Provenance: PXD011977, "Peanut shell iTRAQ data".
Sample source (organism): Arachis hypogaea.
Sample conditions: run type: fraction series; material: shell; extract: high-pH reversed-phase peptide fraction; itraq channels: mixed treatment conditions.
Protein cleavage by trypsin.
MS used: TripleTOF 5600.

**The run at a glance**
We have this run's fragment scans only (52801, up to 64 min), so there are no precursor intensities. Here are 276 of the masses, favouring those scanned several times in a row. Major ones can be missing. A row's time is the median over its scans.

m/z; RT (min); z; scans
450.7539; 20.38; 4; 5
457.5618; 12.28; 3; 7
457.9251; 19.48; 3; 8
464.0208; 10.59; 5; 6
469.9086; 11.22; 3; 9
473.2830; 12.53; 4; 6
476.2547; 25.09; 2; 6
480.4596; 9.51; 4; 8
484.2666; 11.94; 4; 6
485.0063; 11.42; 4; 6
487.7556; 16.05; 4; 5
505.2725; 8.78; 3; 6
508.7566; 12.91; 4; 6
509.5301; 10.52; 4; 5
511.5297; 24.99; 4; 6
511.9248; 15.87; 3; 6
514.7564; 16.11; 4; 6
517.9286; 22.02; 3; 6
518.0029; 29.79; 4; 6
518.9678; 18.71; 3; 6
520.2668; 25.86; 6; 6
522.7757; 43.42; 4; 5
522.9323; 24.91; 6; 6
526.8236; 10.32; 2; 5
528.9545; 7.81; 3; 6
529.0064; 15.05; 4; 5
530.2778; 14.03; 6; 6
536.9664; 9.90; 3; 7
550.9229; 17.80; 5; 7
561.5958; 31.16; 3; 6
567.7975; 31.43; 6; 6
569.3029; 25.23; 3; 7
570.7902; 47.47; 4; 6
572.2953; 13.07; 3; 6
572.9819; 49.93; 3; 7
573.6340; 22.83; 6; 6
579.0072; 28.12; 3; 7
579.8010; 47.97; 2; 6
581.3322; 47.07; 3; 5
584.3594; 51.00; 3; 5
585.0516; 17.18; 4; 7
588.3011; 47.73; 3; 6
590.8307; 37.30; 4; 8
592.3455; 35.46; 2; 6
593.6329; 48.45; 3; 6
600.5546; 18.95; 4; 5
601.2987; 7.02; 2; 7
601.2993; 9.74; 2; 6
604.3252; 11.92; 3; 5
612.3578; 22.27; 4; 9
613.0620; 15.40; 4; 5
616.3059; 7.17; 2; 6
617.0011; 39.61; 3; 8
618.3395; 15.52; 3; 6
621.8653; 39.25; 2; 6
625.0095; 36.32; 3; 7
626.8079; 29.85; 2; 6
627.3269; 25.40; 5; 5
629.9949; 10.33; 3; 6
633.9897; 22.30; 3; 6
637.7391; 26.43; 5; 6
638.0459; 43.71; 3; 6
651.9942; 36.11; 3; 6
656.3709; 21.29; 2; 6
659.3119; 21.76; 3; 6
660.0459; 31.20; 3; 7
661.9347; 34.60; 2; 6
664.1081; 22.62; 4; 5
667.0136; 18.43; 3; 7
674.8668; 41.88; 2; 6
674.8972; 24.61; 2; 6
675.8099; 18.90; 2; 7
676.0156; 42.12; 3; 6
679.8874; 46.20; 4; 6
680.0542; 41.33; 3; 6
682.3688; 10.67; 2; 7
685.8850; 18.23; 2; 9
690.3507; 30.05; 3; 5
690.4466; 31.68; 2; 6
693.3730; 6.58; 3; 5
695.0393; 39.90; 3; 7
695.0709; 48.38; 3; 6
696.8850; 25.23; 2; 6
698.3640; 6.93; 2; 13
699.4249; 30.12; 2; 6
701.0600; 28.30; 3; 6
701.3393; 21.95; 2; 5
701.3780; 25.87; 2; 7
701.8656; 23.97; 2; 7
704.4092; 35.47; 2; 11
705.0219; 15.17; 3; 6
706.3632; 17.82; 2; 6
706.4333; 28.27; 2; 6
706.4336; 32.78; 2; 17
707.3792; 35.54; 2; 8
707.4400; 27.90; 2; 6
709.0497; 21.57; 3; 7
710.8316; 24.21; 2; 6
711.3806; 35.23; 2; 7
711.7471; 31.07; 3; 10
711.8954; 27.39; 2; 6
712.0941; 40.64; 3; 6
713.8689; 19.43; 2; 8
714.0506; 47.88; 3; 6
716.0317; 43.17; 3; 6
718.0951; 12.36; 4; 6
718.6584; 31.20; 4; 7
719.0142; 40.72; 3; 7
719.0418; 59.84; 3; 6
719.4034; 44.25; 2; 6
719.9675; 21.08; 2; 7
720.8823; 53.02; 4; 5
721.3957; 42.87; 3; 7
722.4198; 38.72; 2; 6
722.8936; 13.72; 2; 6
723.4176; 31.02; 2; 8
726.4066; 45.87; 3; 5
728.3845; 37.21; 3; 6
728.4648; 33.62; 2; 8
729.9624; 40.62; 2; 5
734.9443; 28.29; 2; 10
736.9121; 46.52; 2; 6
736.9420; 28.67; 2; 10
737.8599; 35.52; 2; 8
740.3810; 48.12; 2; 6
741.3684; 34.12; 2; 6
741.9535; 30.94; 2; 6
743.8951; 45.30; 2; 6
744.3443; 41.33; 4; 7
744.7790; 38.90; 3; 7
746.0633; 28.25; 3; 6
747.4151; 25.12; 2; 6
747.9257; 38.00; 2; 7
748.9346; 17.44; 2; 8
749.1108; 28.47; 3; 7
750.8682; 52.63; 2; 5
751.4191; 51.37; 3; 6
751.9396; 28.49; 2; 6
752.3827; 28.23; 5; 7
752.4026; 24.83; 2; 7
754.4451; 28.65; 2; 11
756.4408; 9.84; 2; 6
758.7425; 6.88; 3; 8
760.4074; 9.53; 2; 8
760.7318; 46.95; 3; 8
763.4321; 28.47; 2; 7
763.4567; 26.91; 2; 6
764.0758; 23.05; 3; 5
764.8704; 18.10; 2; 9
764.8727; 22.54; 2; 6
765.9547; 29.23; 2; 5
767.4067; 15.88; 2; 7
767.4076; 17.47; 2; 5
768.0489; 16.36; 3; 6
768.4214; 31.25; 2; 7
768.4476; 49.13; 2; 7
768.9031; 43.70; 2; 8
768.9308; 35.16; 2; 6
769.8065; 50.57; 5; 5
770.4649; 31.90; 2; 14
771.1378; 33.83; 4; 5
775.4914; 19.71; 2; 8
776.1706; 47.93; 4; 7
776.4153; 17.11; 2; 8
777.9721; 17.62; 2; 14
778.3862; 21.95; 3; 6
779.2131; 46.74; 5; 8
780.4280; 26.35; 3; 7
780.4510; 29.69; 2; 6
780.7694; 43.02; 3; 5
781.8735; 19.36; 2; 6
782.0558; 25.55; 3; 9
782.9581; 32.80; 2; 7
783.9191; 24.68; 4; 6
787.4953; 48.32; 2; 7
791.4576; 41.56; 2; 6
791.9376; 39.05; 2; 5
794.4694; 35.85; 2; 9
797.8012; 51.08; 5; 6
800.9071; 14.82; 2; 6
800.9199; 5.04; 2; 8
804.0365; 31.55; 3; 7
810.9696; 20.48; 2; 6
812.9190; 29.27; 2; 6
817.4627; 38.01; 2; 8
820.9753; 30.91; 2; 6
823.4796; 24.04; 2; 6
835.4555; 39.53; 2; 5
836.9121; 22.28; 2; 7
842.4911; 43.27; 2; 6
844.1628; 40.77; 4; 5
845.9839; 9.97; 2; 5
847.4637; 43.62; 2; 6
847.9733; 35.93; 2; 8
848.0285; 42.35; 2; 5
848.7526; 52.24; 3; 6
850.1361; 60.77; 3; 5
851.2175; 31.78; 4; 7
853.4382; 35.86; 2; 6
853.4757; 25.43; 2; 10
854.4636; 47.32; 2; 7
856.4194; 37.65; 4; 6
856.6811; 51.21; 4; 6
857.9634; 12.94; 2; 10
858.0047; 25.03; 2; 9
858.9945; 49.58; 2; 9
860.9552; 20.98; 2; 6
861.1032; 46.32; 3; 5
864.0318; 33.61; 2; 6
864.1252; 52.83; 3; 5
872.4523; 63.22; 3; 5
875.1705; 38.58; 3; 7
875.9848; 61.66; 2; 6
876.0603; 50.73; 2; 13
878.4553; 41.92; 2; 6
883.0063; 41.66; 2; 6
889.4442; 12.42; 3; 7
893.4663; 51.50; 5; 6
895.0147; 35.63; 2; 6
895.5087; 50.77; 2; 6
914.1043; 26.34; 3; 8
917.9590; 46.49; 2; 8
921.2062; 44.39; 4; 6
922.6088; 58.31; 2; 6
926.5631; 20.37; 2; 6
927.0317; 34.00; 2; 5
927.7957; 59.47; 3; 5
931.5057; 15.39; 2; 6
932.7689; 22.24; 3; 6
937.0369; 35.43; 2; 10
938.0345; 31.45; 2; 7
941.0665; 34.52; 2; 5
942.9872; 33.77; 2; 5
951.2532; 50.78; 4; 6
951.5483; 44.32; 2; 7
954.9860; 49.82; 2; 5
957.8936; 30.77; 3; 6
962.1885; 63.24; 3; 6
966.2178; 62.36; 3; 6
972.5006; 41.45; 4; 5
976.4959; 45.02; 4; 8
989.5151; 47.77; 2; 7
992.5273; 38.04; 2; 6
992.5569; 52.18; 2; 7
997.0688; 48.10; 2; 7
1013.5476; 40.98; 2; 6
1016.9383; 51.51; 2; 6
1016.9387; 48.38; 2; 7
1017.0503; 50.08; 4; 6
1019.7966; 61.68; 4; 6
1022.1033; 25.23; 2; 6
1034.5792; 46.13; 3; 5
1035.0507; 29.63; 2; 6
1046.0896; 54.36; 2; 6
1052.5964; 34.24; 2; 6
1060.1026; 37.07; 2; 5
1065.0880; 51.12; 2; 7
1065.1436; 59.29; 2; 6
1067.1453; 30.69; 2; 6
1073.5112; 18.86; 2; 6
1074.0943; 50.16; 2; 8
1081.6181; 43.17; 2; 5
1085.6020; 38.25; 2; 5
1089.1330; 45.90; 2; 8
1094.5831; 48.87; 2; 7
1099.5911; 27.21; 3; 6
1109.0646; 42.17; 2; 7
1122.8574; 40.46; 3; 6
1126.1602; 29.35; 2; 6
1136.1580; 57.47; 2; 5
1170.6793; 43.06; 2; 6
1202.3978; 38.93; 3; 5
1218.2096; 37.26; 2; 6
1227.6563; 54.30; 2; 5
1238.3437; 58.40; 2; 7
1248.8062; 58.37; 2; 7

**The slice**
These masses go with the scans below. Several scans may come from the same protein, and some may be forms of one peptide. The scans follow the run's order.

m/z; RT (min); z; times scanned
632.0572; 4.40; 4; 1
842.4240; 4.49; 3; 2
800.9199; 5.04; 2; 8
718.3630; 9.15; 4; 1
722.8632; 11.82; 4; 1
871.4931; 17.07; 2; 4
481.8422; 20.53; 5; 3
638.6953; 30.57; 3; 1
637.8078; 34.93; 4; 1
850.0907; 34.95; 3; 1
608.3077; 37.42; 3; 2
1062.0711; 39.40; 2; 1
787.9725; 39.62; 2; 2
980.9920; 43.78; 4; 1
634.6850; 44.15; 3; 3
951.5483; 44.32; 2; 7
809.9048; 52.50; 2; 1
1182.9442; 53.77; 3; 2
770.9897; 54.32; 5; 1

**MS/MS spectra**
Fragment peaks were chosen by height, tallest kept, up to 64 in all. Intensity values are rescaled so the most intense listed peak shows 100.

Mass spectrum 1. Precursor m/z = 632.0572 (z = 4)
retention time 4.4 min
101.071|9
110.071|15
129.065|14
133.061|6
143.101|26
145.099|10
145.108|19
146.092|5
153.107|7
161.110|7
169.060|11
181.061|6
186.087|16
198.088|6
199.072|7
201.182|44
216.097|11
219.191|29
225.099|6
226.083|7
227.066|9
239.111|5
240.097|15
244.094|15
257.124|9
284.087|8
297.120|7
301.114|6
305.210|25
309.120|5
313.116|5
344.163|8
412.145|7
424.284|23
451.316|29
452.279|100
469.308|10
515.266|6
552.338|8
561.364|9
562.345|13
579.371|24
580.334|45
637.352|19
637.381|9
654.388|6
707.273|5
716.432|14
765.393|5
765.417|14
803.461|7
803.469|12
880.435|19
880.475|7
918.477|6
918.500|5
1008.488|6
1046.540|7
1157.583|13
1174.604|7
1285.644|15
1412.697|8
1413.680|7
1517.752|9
Interpreted peaks: imm. Q = 101.071; imm. H = 110.071; internal QG = 186.087; internal QS-H2O = 198.088; internal QS = 216.097; internal SH = 225.099; internal QQ = 257.124; internal GQD = 301.114; whole tag = 305.210; a1 = 424.284; y1 = 451.316; b1 = 452.279; y6-NH3 2+ = 515.266; a2 = 552.338; y2-H2O = 561.364; y2-NH3 = 562.345; y2 = 579.371; b2 = 580.334; b3 = 637.352; y3 = 716.432; b4 = 765.417; y4 = 803.469; b5 = 880.435; y5 = 918.500; b6 = 1008.488; y6 = 1046.540; y7-NH3 = 1157.583; y7 = 1174.604; y8-NH3 = 1285.644; y9-H2O = 1412.697; y9-NH3 = 1413.680; y10 = 1517.752
Best hit: (+304.21)-FQGQDQSQQQQDSHQK(+304.21)
Probability correct: 0.99
Protein: Cupin type-1 domain-containing protein (Ahy_B06g081740, A0A444YLX0)

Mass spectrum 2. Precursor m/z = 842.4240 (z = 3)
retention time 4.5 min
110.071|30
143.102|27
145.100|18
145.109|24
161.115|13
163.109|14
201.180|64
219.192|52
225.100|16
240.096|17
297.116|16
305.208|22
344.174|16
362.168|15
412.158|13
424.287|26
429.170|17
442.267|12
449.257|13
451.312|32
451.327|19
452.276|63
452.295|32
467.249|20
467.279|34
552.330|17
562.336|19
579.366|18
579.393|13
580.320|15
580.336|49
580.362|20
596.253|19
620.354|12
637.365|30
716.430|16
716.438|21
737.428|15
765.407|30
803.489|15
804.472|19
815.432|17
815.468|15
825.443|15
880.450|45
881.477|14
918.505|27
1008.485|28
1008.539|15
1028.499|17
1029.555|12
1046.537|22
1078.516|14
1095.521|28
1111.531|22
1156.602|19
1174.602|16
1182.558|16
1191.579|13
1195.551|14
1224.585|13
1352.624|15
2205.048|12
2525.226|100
Same neutral mass as scan 1, at another charge and at about the same time. Recurring here: that scan's b5, b6, y1, y2, y3, y5, y6 and y7.
Interpreted peaks: imm. H = 110.071; whole tag = 305.208; a1 = 424.287; internal QGQD = 429.170; y1 = 451.312; b1 = 452.276; a2 = 552.330; b2-H2O = 562.336; y2 = 579.366; b2 = 580.336; b3 = 637.365; y3 = 716.438; b4 = 765.407; b5 = 880.450; y5 = 918.505; b6 = 1008.485; y15-H2O 2+ = 1028.499; y6 = 1046.537; b7-NH3 = 1078.516; b7 = 1095.521; y7-H2O = 1156.602; y7 = 1174.602; precursor = 2525.226
Best hit: (+304.21)-FQGQDQSQQQQDSHQK(+304.21)
Probability correct: 0.99
Protein: Cupin type-1 domain-containing protein (Ahy_B06g081740, A0A444YLX0)

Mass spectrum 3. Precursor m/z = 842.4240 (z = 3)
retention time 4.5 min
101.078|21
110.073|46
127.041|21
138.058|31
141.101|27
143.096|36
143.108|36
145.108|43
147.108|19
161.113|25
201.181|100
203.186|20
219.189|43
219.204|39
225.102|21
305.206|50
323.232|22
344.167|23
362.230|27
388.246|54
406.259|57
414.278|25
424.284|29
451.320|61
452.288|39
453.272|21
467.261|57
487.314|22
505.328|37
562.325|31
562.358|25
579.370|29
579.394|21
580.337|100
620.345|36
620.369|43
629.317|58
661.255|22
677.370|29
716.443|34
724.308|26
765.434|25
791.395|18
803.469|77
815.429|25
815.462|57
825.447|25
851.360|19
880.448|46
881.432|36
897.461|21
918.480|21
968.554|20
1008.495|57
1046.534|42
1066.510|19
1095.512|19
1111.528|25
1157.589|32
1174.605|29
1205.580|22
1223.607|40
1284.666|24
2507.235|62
Same precursor as scan 2 and at about the same time. Shared peaks include scan 2's b2, b5, b6, y1, y2, y3, y6 and y7.
Interpreted peaks: imm. H = 110.073; a1 = 424.284; y1 = 451.320; b1 = 452.288; b2-H2O = 562.325; y2-NH3 = 562.358; y2 = 579.370; b2 = 580.337; b3-NH3 = 620.345; y3 = 716.443; b4 = 765.434; y4 = 803.469; b5 = 880.448; y5 = 918.480; b6 = 1008.495; y6 = 1046.534; y7-NH3 = 1157.589; y7 = 1174.605; b8-H2O = 1205.580; b8 = 1223.607; y8-H2O = 1284.666
Best hit: (+304.21)-FQGQDQSQQQQDSHQK(+304.21)
Probability correct: 0.99
Protein: Cupin type-1 domain-containing protein (Ahy_B06g081740, A0A444YLX0)

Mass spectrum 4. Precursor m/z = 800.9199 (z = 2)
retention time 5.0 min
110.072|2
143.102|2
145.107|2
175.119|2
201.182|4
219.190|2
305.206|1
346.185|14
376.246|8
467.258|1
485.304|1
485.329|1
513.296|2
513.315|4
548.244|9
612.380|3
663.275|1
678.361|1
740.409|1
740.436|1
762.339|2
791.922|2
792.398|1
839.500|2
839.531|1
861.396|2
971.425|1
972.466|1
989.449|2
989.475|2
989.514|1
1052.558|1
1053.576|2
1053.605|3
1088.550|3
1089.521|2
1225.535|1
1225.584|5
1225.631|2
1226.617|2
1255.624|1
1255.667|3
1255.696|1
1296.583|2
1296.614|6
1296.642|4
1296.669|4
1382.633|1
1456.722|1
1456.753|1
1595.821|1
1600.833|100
Interpreted peaks: imm. H = 110.072; y1 = 175.119; b1 = 376.246; b2 = 513.315; y5 = 548.244; b3 = 612.380; y6 = 663.275; b4 = 740.436; y7 = 762.339; precursor-H2O 2+ = 791.922; precursor-NH3 2+ = 792.398; b5 = 839.500; y8 = 861.396; y9 = 989.475; b7 = 1053.605; y10 = 1088.550; y11 = 1225.584; precursor = 1600.833
Best hit: (+304.21)-AHVQVVDSNGDR
Probability correct: 0.99
Protein: Cupin type-1 domain-containing protein (Ahy_B06g081740, A0A444YLX0)

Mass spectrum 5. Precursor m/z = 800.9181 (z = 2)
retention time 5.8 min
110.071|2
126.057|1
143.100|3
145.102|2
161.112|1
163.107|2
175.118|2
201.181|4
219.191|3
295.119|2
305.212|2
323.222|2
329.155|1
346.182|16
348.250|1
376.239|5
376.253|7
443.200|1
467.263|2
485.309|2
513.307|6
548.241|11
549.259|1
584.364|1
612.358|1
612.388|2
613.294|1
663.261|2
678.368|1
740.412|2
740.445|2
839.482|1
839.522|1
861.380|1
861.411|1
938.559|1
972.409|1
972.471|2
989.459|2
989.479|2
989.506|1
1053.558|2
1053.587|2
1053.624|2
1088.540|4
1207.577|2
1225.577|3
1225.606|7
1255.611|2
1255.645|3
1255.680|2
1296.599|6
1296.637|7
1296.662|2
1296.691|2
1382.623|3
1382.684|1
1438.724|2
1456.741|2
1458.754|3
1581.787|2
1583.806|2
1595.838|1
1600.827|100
The same precursor as scan 4. Shared peaks include that scan's b7, y1, y5, y6, y8, y9, y10 and y11.
Interpreted peaks: imm. H = 110.071; y1 = 175.118; whole tag = 305.212; y3-H2O = 329.155; a1 = 348.250; b1 = 376.253; y4-H2O = 443.200; a2 = 485.309; b2 = 513.307; y5 = 548.241; b3 = 612.388; y11 2+ = 613.294; y6 = 663.261; b4 = 740.445; y8 = 861.411; b6 = 938.559; y9 = 989.459; b7 = 1053.587; y10 = 1088.540; y11-H2O = 1207.577; y11 = 1225.606; precursor = 1600.827
Best hit: (+304.21)-AHVQVVDSNGDR
Probability correct: 0.99
Protein: Cupin type-1 domain-containing protein (Ahy_B06g081740, A0A444YLX0)

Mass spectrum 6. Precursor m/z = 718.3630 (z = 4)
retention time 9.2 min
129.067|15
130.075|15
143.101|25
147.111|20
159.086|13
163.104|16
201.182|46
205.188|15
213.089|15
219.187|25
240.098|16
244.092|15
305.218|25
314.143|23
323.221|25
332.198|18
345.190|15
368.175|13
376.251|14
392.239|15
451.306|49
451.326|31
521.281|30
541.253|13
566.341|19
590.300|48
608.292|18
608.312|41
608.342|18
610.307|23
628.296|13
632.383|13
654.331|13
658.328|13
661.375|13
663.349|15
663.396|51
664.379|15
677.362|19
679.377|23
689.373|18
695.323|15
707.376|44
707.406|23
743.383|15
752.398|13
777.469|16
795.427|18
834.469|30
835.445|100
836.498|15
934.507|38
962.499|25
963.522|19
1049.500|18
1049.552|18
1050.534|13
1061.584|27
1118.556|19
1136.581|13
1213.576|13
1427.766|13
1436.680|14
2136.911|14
Interpreted peaks: internal GQQ = 314.143; y3 2+ = 332.198; b1 = 392.239; y1 = 451.326; b2 = 521.281; y2 = 566.341; b3-H2O = 590.300; b3 = 608.312; y3 = 663.396; b4-H2O = 689.373; b4 = 707.376; y5 = 834.469; b5 = 835.445; b6 = 934.507; y7 = 962.499; b7 = 1049.552; y8 = 1061.584; b8-H2O = 1118.556; b8 = 1136.581; y12-H2O = 1427.766
Best hit: (+304.21)-SESVQVDSTSTAGQQVGAGNPDK(+304.21)
Probability correct: 0.99
Protein: ZZ-type domain-containing protein (Ahy_A01g002202, A0A445EQK7)

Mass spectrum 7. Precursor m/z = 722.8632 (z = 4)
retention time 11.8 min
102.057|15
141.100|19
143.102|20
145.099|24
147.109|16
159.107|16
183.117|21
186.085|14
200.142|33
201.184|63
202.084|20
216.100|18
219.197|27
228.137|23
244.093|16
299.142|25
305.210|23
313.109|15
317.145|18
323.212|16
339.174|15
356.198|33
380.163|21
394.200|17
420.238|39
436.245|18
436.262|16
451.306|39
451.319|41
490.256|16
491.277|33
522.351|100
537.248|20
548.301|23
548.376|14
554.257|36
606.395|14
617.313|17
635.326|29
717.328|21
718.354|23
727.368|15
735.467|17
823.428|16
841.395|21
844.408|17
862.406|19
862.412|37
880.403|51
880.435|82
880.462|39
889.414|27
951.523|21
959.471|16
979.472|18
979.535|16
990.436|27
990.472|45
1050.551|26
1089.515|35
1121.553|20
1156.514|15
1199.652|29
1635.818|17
Interpreted peaks: internal AGS = 216.100; internal SQT = 317.145; b1 = 420.238; y1 = 451.319; b2 = 491.277; y2 = 522.351; b3 = 548.301; b4-H2O = 617.313; b4 = 635.326; b5-H2O = 718.354; y4 = 735.467; b7-H2O = 862.412; b7 = 880.435; y6 = 951.523; b9 = 1050.551; b10 = 1121.553
Best hit: (+304.21)-DAGSTSGVAASNASQTVESENVAK(+304.21)
Probability correct: 0.90
Protein: ZZ-type domain-containing protein (Ahy_A01g002202, A0A445EQK7)

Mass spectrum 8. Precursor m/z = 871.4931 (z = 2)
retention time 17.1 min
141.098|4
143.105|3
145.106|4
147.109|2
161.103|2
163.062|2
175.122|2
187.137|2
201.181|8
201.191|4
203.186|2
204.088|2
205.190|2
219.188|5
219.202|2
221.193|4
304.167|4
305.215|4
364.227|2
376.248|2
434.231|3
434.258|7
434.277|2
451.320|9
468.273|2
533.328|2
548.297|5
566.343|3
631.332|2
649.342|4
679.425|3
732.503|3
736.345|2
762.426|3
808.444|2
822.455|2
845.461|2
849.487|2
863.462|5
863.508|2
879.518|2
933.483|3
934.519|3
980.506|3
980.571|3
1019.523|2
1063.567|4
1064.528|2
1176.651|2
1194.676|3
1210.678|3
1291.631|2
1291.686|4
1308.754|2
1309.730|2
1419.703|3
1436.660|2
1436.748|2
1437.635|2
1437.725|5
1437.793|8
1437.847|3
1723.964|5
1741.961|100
Interpreted peaks: whole tag = 305.215; b1 = 434.258; y1 = 451.320; b2 = 548.297; y2 = 566.343; b3-H2O = 631.332; b3 = 649.342; y3 = 679.425; b4 = 762.426; b5-H2O = 845.461; b5 = 863.462; y5 = 879.518; b6 = 934.519; y6 = 980.571; b7 = 1063.567; b8 = 1176.651; y8 = 1194.676; b9 = 1291.686; y9 = 1308.754
Best hit: (+304.21)-ENTLTAEIDK(+304.21)
Probability correct: 0.99
Protein: SMC hinge domain-containing protein (Ahy_A07g031603, A0A445C4G7)

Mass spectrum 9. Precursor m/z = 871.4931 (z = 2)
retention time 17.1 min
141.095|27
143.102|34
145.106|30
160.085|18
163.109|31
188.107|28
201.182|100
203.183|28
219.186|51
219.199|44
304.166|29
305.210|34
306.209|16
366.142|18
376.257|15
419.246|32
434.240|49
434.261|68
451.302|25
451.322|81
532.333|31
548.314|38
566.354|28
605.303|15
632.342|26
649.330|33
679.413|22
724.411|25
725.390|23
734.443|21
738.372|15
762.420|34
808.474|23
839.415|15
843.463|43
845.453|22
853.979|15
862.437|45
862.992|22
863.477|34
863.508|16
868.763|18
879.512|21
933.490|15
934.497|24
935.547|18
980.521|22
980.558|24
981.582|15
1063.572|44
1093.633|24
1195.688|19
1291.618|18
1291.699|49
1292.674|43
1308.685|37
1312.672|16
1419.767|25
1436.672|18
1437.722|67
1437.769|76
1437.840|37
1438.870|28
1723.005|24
Same precursor as scan 8 and at about the same time. Shared peaks include scan 8's b1, b4, b5, b7, y1, y2, y5 and y6.
Interpreted peaks: b1 = 434.261; y1 = 451.322; y2 = 566.354; b4 = 762.420; y4 = 808.474; b5-H2O = 845.453; precursor-NH3 2+ = 862.992; b5 = 863.477; y5 = 879.512; b6 = 934.497; y6 = 980.558; b7 = 1063.572; y7 = 1093.633; y9-NH3 = 1291.699
Best hit: (+304.21)-ENTLTAEIDK(+304.21)
Probability correct: 0.99
Protein: SMC hinge domain-containing protein (Ahy_A07g031603, A0A445C4G7)

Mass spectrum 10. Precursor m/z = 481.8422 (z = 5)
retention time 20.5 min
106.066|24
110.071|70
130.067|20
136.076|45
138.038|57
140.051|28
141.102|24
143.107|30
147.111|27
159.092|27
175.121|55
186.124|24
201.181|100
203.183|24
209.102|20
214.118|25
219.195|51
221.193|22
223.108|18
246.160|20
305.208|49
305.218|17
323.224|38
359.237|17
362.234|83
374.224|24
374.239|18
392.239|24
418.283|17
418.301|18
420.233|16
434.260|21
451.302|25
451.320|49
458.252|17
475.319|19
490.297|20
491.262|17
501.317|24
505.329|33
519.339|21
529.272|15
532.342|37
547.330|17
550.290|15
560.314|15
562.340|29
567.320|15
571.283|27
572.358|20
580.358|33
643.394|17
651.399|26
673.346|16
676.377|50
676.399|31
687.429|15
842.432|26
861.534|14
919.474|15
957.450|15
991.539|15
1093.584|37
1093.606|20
Interpreted peaks: y1 = 175.121; b1 = 362.234; y9 2+ = 567.320
Best hit: (+304.21)-GSNTTSTTSMPPFSLRNFR
Probability correct: 0.60
Alternative assignments: other, probability 0.40
Protein: Hexosyltransferase (Ahy_B03g066924, A0A445A5I8), if the peptide is right

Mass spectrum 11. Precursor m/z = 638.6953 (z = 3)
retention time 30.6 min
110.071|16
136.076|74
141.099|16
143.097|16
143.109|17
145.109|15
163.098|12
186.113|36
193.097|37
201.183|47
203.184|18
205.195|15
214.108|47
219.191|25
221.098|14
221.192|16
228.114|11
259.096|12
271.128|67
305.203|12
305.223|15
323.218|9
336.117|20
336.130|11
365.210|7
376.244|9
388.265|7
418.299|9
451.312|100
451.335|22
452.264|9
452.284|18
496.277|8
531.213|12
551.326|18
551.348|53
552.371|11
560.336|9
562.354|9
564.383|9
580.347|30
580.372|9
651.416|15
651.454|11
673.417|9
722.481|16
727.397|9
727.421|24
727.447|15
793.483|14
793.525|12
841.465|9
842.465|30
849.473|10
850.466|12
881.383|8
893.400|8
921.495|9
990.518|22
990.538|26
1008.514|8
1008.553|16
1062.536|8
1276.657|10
Interpreted peaks: y1 = 451.312; b1 = 452.284; b2 = 551.348; y4 = 722.481; b5 = 850.466; b6 = 921.495; b7-H2O = 990.518; b7 = 1008.514
Best hit: (+304.21)-FVPDSASIAASIK(+304.21)
Probability correct: 0.99
Protein: Alpha-1,4 glucan phosphorylase (Ahy_A03g010843, A0A445DNP8)

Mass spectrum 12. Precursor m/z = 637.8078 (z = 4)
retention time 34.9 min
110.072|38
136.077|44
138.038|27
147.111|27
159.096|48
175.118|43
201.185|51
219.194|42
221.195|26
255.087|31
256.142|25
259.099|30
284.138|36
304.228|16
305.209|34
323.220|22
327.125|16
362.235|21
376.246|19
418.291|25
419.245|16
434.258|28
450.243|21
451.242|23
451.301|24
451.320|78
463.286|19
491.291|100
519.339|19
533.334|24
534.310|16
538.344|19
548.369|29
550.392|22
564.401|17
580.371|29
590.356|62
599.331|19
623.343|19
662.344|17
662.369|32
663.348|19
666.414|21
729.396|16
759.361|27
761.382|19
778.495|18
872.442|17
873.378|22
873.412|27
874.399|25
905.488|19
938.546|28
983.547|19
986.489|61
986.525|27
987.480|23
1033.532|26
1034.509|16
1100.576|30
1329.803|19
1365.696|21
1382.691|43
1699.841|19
Interpreted peaks: imm. H = 110.072; y1 = 175.118; y3 = 450.243; b1 = 491.291; b2 = 590.356; y6 = 759.361; y7 = 873.412; y8 = 986.489; b7-H2O = 1033.532; y11-NH3 = 1365.696; y11 = 1382.691
Best hit: (+304.21)-WVASTDSDPWILNHGDFQR
Probability correct: 0.90
Protein: Alpha/beta hydrolase fold-3 domain-containing protein (Ahy_A05g025007, A0A445D7E7)

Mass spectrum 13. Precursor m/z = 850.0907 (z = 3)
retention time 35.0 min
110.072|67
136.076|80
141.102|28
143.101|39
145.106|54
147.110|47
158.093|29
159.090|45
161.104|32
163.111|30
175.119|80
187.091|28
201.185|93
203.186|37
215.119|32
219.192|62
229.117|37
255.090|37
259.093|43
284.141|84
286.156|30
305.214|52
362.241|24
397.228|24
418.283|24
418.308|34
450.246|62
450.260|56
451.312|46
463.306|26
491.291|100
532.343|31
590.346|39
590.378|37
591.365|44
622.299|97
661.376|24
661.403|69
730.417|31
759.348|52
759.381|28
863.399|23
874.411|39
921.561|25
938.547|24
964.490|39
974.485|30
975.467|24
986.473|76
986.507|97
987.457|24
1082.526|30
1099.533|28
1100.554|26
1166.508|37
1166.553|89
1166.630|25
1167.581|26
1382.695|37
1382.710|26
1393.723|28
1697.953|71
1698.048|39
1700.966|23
The same neutral mass as scan 12, in a different charge state and at about the same time. Recurring here: that scan's b1, y1, y3, y6, y8 and y11.
Interpreted peaks: imm. H = 110.072; y1-NH3 = 158.093; imm. W = 159.090; y1 = 175.119; y2-NH3 = 286.156; whole tag = 305.214; y3 = 450.246; a1 = 463.306; b1 = 491.291; y5 = 622.299; b3 = 661.403; b4-H2O = 730.417; y6 = 759.348; b6 = 964.490; y8 = 986.473; y9-NH3 = 1082.526; b8 = 1166.553; y11 = 1382.695
Best hit: (+304.21)-WVASTDSDPWILNHGDFQR
Probability correct: 0.99
Protein: Alpha/beta hydrolase fold-3 domain-containing protein (Ahy_A05g025007, A0A445D7E7)

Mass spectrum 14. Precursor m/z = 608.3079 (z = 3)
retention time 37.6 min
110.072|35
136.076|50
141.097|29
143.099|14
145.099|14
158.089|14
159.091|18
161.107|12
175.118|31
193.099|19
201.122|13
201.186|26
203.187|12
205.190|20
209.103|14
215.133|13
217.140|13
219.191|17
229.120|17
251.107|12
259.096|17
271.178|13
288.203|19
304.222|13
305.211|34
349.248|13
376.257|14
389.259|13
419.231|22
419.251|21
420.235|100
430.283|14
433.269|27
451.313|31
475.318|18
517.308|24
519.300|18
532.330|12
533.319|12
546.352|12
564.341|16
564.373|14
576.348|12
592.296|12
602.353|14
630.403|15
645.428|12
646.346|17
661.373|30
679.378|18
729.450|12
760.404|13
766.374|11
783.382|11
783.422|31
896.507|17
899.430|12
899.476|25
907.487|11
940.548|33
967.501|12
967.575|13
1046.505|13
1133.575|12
Interpreted peaks: -
Best hit: no confident match

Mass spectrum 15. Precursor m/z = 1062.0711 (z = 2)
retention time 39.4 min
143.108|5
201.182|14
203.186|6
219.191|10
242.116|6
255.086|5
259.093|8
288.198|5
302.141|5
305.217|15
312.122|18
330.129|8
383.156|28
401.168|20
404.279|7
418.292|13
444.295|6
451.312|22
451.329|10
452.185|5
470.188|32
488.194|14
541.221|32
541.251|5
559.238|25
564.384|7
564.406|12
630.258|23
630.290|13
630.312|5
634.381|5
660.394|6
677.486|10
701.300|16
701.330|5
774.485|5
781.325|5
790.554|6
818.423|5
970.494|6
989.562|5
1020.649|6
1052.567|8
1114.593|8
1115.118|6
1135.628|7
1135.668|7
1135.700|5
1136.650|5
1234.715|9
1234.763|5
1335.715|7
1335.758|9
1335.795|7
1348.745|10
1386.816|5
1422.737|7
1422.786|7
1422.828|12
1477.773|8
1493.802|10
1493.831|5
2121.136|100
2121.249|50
Interpreted peaks: a3 = 302.141; b3-H2O = 312.122; b3 = 330.129; b4-H2O = 383.156; b4 = 401.168; y1 = 451.312; b5-H2O = 470.188; b5 = 488.194; b6-H2O = 541.221; b6 = 559.238; y2 = 564.406; y3 = 677.486; b8 = 701.300; y7 = 1135.668; y8 = 1234.715; y9 = 1335.758; y10 = 1422.786; y11 = 1493.831
Best hit: (+42.01)-GETASAAASTVDDDLLLK(+304.21)
Probability correct: 0.99
Protein: J domain-containing protein (Ahy_A08g039565, A0A445BWW2)

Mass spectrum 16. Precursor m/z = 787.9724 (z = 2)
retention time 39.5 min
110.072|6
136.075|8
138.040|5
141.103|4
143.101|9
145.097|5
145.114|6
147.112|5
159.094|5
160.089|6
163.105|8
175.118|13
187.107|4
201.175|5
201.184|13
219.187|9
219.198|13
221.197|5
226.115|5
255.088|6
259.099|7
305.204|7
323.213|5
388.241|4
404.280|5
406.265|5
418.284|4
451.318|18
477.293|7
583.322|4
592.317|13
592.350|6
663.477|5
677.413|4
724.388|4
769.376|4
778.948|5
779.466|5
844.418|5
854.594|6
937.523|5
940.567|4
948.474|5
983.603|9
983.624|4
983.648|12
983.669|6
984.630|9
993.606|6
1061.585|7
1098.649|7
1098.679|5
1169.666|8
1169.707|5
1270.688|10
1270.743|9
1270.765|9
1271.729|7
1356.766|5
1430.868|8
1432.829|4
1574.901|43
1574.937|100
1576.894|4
Interpreted peaks: y1 = 175.118; b1 = 406.265; b2 = 477.293; b3 = 592.317; precursor-NH3 2+ = 779.466; y7 = 854.594; y8 = 983.624; b7 = 1061.585; y9 = 1098.649; y10 = 1169.707; b9-NH3 = 1270.743; precursor = 1574.937
Best hit: (+304.21)-TAN(+0.98)ELNLLILR
Probability correct: 0.75
Alternative assignments: other, probability 0.25
Protein: Cupin type-1 domain-containing protein (Ahy_B06g081740, A0A444YLX0), if the peptide is right

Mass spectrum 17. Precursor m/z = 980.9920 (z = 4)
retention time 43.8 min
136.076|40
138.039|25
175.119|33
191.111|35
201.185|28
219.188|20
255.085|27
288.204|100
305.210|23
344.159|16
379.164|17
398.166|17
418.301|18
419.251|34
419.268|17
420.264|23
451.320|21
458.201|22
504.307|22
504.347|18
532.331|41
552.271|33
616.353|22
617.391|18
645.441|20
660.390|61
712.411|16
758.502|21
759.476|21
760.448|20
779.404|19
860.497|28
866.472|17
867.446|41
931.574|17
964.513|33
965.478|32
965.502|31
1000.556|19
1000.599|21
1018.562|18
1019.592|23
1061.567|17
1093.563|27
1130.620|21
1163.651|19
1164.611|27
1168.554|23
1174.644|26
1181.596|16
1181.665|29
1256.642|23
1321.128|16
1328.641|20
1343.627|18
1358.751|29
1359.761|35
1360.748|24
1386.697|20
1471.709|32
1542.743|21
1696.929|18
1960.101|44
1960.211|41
Interpreted peaks: -
Best hit: unknown

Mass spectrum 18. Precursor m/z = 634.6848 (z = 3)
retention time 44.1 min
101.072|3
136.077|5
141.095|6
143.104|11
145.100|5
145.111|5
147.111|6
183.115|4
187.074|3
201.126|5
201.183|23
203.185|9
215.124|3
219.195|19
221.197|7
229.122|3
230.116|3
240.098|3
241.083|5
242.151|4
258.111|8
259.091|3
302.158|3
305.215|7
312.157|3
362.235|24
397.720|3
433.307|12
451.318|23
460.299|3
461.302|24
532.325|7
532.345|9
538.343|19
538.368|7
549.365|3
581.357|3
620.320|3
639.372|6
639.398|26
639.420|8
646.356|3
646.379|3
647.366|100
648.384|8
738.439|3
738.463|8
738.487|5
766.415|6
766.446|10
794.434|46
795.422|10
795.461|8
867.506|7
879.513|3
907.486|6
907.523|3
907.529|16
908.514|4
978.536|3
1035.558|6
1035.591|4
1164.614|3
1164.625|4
Interpreted peaks: imm. Q = 101.072; internal LQ = 242.151; whole tag = 305.215; b1 = 362.235; a2 = 433.307; y1 = 451.318; b2 = 461.302; b3 = 532.345; y2 = 538.343; y3 = 639.398; b4 = 647.366; y4 = 738.463; b5 = 794.434; y5 = 867.506; b6 = 907.523; y6-NH3 = 978.536; b7 = 1035.591; b8 = 1164.625
Best hit: (+304.21)-GVADFLQEVTSK(+304.21)
Probability correct: 0.99
Protein: ABC transporter domain-containing protein (Ahy_B06g083190, A0A444YPM1)

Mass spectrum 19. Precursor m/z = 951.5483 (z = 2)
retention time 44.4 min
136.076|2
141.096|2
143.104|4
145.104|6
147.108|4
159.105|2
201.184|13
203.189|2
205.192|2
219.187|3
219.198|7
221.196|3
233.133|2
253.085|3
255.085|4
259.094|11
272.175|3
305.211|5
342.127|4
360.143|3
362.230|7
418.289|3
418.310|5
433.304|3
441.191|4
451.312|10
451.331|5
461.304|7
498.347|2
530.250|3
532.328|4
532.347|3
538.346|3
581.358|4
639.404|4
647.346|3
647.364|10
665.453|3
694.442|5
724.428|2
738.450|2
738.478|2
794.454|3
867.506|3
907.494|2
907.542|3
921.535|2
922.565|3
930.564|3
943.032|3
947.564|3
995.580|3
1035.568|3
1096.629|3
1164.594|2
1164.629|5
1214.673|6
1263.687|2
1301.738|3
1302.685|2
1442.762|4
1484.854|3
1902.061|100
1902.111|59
The same neutral mass as scan 18, in a different charge state and at about the same time. Shared peaks include scan 18's b4, b7, b8, y1, y2, y3, y4 and y5.
Interpreted peaks: whole tag = 305.211; b1 = 362.230; a2 = 433.304; y1 = 451.312; b2 = 461.304; b3 = 532.347; y2 = 538.346; y3 = 639.404; b4 = 647.364; y4 = 738.478; y5 = 867.506; precursor-NH3 2+ = 943.032; y6 = 995.580; b7 = 1035.568; b8 = 1164.629; b9 = 1263.687
Best hit: (+304.21)-GVADFLQEVTSK(+304.21)
Probability correct: 0.99
Protein: ABC transporter domain-containing protein (Ahy_B06g083190, A0A444YPM1)

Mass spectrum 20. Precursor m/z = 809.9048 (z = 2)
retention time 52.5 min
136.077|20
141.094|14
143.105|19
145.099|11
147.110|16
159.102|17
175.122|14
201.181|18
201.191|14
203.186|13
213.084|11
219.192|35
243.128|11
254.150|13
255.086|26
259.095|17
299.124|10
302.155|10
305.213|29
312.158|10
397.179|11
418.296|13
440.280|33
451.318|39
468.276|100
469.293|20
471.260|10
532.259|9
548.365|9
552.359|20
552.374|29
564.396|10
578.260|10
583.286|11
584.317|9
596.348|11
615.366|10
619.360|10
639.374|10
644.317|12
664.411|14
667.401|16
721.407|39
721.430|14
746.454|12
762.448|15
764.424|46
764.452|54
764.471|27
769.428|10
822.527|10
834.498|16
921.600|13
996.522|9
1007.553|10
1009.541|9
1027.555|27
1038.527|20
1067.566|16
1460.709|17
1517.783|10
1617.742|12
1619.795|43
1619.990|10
Interpreted peaks: -
Best hit: no reliable match

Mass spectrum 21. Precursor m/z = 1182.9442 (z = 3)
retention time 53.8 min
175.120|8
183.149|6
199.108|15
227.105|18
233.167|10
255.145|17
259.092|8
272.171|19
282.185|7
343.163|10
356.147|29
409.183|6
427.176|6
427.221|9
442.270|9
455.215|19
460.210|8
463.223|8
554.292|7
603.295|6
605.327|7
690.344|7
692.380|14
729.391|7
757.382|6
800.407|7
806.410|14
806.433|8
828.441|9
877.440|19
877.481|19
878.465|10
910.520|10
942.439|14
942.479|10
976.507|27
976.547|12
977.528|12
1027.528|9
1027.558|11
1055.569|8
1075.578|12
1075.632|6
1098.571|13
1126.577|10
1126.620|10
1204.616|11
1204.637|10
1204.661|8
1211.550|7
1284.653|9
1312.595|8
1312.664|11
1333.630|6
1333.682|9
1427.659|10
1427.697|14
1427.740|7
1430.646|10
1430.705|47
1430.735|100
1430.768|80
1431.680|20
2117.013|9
Interpreted peaks: y1 = 175.120; y2-NH3 = 255.145; y2 = 272.171; internal IDN = 343.163; internal PEE = 356.147; y4 = 442.270; internal PEEV = 455.215; y6 = 692.380; y7 = 806.410; y8 = 877.440; y9 = 976.507; y10 = 1075.578; b18-H2O 2+ = 1098.571; y11 = 1204.637; y12 = 1333.682; y13 = 1430.735
Best hit: (+304.21)-RPSIANLAGENSFIDNLPEEVVANSYGLPR
Probability correct: 0.90
Protein: Cupin type-1 domain-containing protein (Ahy_B06g081740, A0A444YLX0)

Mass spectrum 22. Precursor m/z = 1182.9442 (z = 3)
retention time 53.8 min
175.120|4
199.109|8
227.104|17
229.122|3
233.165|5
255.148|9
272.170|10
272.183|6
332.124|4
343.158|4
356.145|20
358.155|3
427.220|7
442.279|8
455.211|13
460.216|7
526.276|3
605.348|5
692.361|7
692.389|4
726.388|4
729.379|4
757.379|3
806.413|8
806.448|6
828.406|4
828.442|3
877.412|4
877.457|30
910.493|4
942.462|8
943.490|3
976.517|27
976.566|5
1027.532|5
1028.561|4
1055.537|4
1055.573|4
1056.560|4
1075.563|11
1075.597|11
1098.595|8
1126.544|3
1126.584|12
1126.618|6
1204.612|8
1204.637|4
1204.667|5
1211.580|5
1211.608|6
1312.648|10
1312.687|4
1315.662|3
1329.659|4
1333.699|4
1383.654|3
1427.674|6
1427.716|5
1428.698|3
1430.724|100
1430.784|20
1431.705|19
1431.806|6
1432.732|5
Same precursor as scan 21 and at about the same time. The peaks in common include scan 21's y4, y7, y8, y9, y10, y11, y12 and y13.
Interpreted peaks: y1 = 175.120; internal PE-CO = 199.109; internal PE = 227.104; y2-NH3 = 255.148; y2 = 272.170; internal PEE = 356.145; y4 = 442.279; y5 = 605.348; y6 = 692.361; y7 = 806.413; y8 = 877.457; y17 2+ = 943.490; y9 = 976.517; y10 = 1075.597; b18-H2O 2+ = 1098.595; y11 = 1204.637; y12-H2O = 1315.662; y12 = 1333.699; y13 = 1430.724
Best hit: (+304.21)-RPSIANLAGENSFIDNLPEEVVANSYGLPR
Probability correct: 0.90
Protein: Cupin type-1 domain-containing protein (Ahy_B06g081740, A0A444YLX0)

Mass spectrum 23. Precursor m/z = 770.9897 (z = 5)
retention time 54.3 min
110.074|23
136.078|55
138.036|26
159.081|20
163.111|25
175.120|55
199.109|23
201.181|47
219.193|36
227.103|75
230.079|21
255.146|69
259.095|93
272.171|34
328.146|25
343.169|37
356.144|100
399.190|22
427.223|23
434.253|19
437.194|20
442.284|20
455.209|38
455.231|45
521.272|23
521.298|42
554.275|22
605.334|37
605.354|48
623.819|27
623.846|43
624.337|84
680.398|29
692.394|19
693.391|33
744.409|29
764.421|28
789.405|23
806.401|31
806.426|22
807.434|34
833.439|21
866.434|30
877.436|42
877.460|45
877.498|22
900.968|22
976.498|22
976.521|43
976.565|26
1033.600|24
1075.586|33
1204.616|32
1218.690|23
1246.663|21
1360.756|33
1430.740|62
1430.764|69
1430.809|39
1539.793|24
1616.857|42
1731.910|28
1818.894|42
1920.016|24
Compared with scan 21, this peptide measures about 304.10 Da heavier. Shared peaks include that scan's y1, y2, y7, y8, y9, y10, y11 and y13.
Interpreted peaks: imm. Y = 136.078; y1 = 175.120; y2-NH3 = 255.146; y2 = 272.171; internal PEE = 356.144; y4 = 442.284; y5 = 605.334; b9 2+ = 623.846; b12 2+ = 744.409; b4 = 764.421; y7 = 806.426; b14 2+ = 866.434; y8 = 877.460; b15-H2O 2+ = 900.968; y9 = 976.521; y10 = 1075.586; y11 = 1204.616; b9 = 1246.663; y13 = 1430.740; b11 = 1430.809; b13 = 1616.857; b14 = 1731.910; b15 = 1818.894
Best hit: (+304.21)-TDSRPSIANLAGEN(+0.98)SFIDNLPEEVVANSYGLPR
Probability correct: 0.65
Alternative assignments: (+304.21)-TDSRPSIANLAGENSFIDNLPEEVVANSYGLPR at M+1, probability 0.20; (+304.21)-TDSRPSIANLAGENSFIDN(+0.98)LPEEVVANSYGLPR, probability 0.10
Protein: Cupin type-1 domain-containing protein (Ahy_B06g081740, A0A444YLX0)

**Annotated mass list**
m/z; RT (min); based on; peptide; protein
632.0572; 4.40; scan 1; (+304.21)-FQGQDQSQQQQDSHQK(+304.21); Cupin type-1 domain-containing protein (A0A444YLX0)
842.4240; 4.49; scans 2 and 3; (+304.21)-FQGQDQSQQQQDSHQK(+304.21); Cupin type-1 domain-containing protein (A0A444YLX0)
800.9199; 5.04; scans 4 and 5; (+304.21)-AHVQVVDSNGDR; Cupin type-1 domain-containing protein (A0A444YLX0)
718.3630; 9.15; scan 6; (+304.21)-SESVQVDSTSTAGQQVGAGNPDK(+304.21); ZZ-type domain-containing protein (A0A445EQK7)
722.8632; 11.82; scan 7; (+304.21)-DAGSTSGVAASNASQTVESENVAK(+304.21); ZZ-type domain-containing protein (A0A445EQK7)
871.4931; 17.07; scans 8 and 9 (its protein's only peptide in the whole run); (+304.21)-ENTLTAEIDK(+304.21); SMC hinge domain-containing protein (A0A445C4G7) (rests on one peptide)
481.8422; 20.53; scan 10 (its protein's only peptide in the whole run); (+304.21)-GSNTTSTTSMPPFSLRNFR (uncertain); Hexosyltransferase (A0A445A5I8), if the peptide is right (rests on one peptide)
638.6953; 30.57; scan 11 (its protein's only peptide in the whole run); (+304.21)-FVPDSASIAASIK(+304.21); Alpha-1,4 glucan phosphorylase (A0A445DNP8) (rests on one peptide)
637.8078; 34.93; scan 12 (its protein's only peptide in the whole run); (+304.21)-WVASTDSDPWILNHGDFQR; Alpha/beta hydrolase fold-3 domain-containing protein (A0A445D7E7) (rests on one peptide)
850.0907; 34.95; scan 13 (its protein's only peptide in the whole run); (+304.21)-WVASTDSDPWILNHGDFQR; Alpha/beta hydrolase fold-3 domain-containing protein (A0A445D7E7) (rests on one peptide)
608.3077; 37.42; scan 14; unknown; -
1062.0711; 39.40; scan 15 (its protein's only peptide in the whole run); (+42.01)-GETASAAASTVDDDLLLK(+304.21); J domain-containing protein (A0A445BWW2) (rests on one peptide)
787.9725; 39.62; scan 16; (+304.21)-TAN(+0.98)ELNLLILR (uncertain); Cupin type-1 domain-containing protein (A0A444YLX0), if the peptide is right
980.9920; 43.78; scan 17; unknown; -
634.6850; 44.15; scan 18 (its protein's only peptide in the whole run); (+304.21)-GVADFLQEVTSK(+304.21); ABC transporter domain-containing protein (A0A444YPM1) (rests on one peptide)
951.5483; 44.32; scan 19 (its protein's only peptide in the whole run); (+304.21)-GVADFLQEVTSK(+304.21); ABC transporter domain-containing protein (A0A444YPM1) (rests on one peptide)
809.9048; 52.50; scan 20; unknown; -
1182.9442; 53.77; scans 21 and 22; (+304.21)-RPSIANLAGENSFIDNLPEEVVANSYGLPR; Cupin type-1 domain-containing protein (A0A444YLX0)
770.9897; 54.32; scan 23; (+304.21)-TDSRPSIANLAGEN(+0.98)SFIDNLPEEVVANSYGLPR (modification uncertain); Cupin type-1 domain-containing protein (A0A444YLX0)

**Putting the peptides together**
- Scans 1, 2, 3, 4, 5, 21, 22 and 23: 4 peptides of Cupin type-1 domain-containing protein (Ahy_B06g081740, A0A444YLX0). These scans cover residues 166-181, 465-476 and 512-544 of its 571 residues. Scan 16 may belong here too.
- Scans 6 and 7: 2 peptides of ZZ-type domain-containing protein (Ahy_A01g002202, A0A445EQK7). These scans cover residues 292-315 and 394-416 of its 985 residues.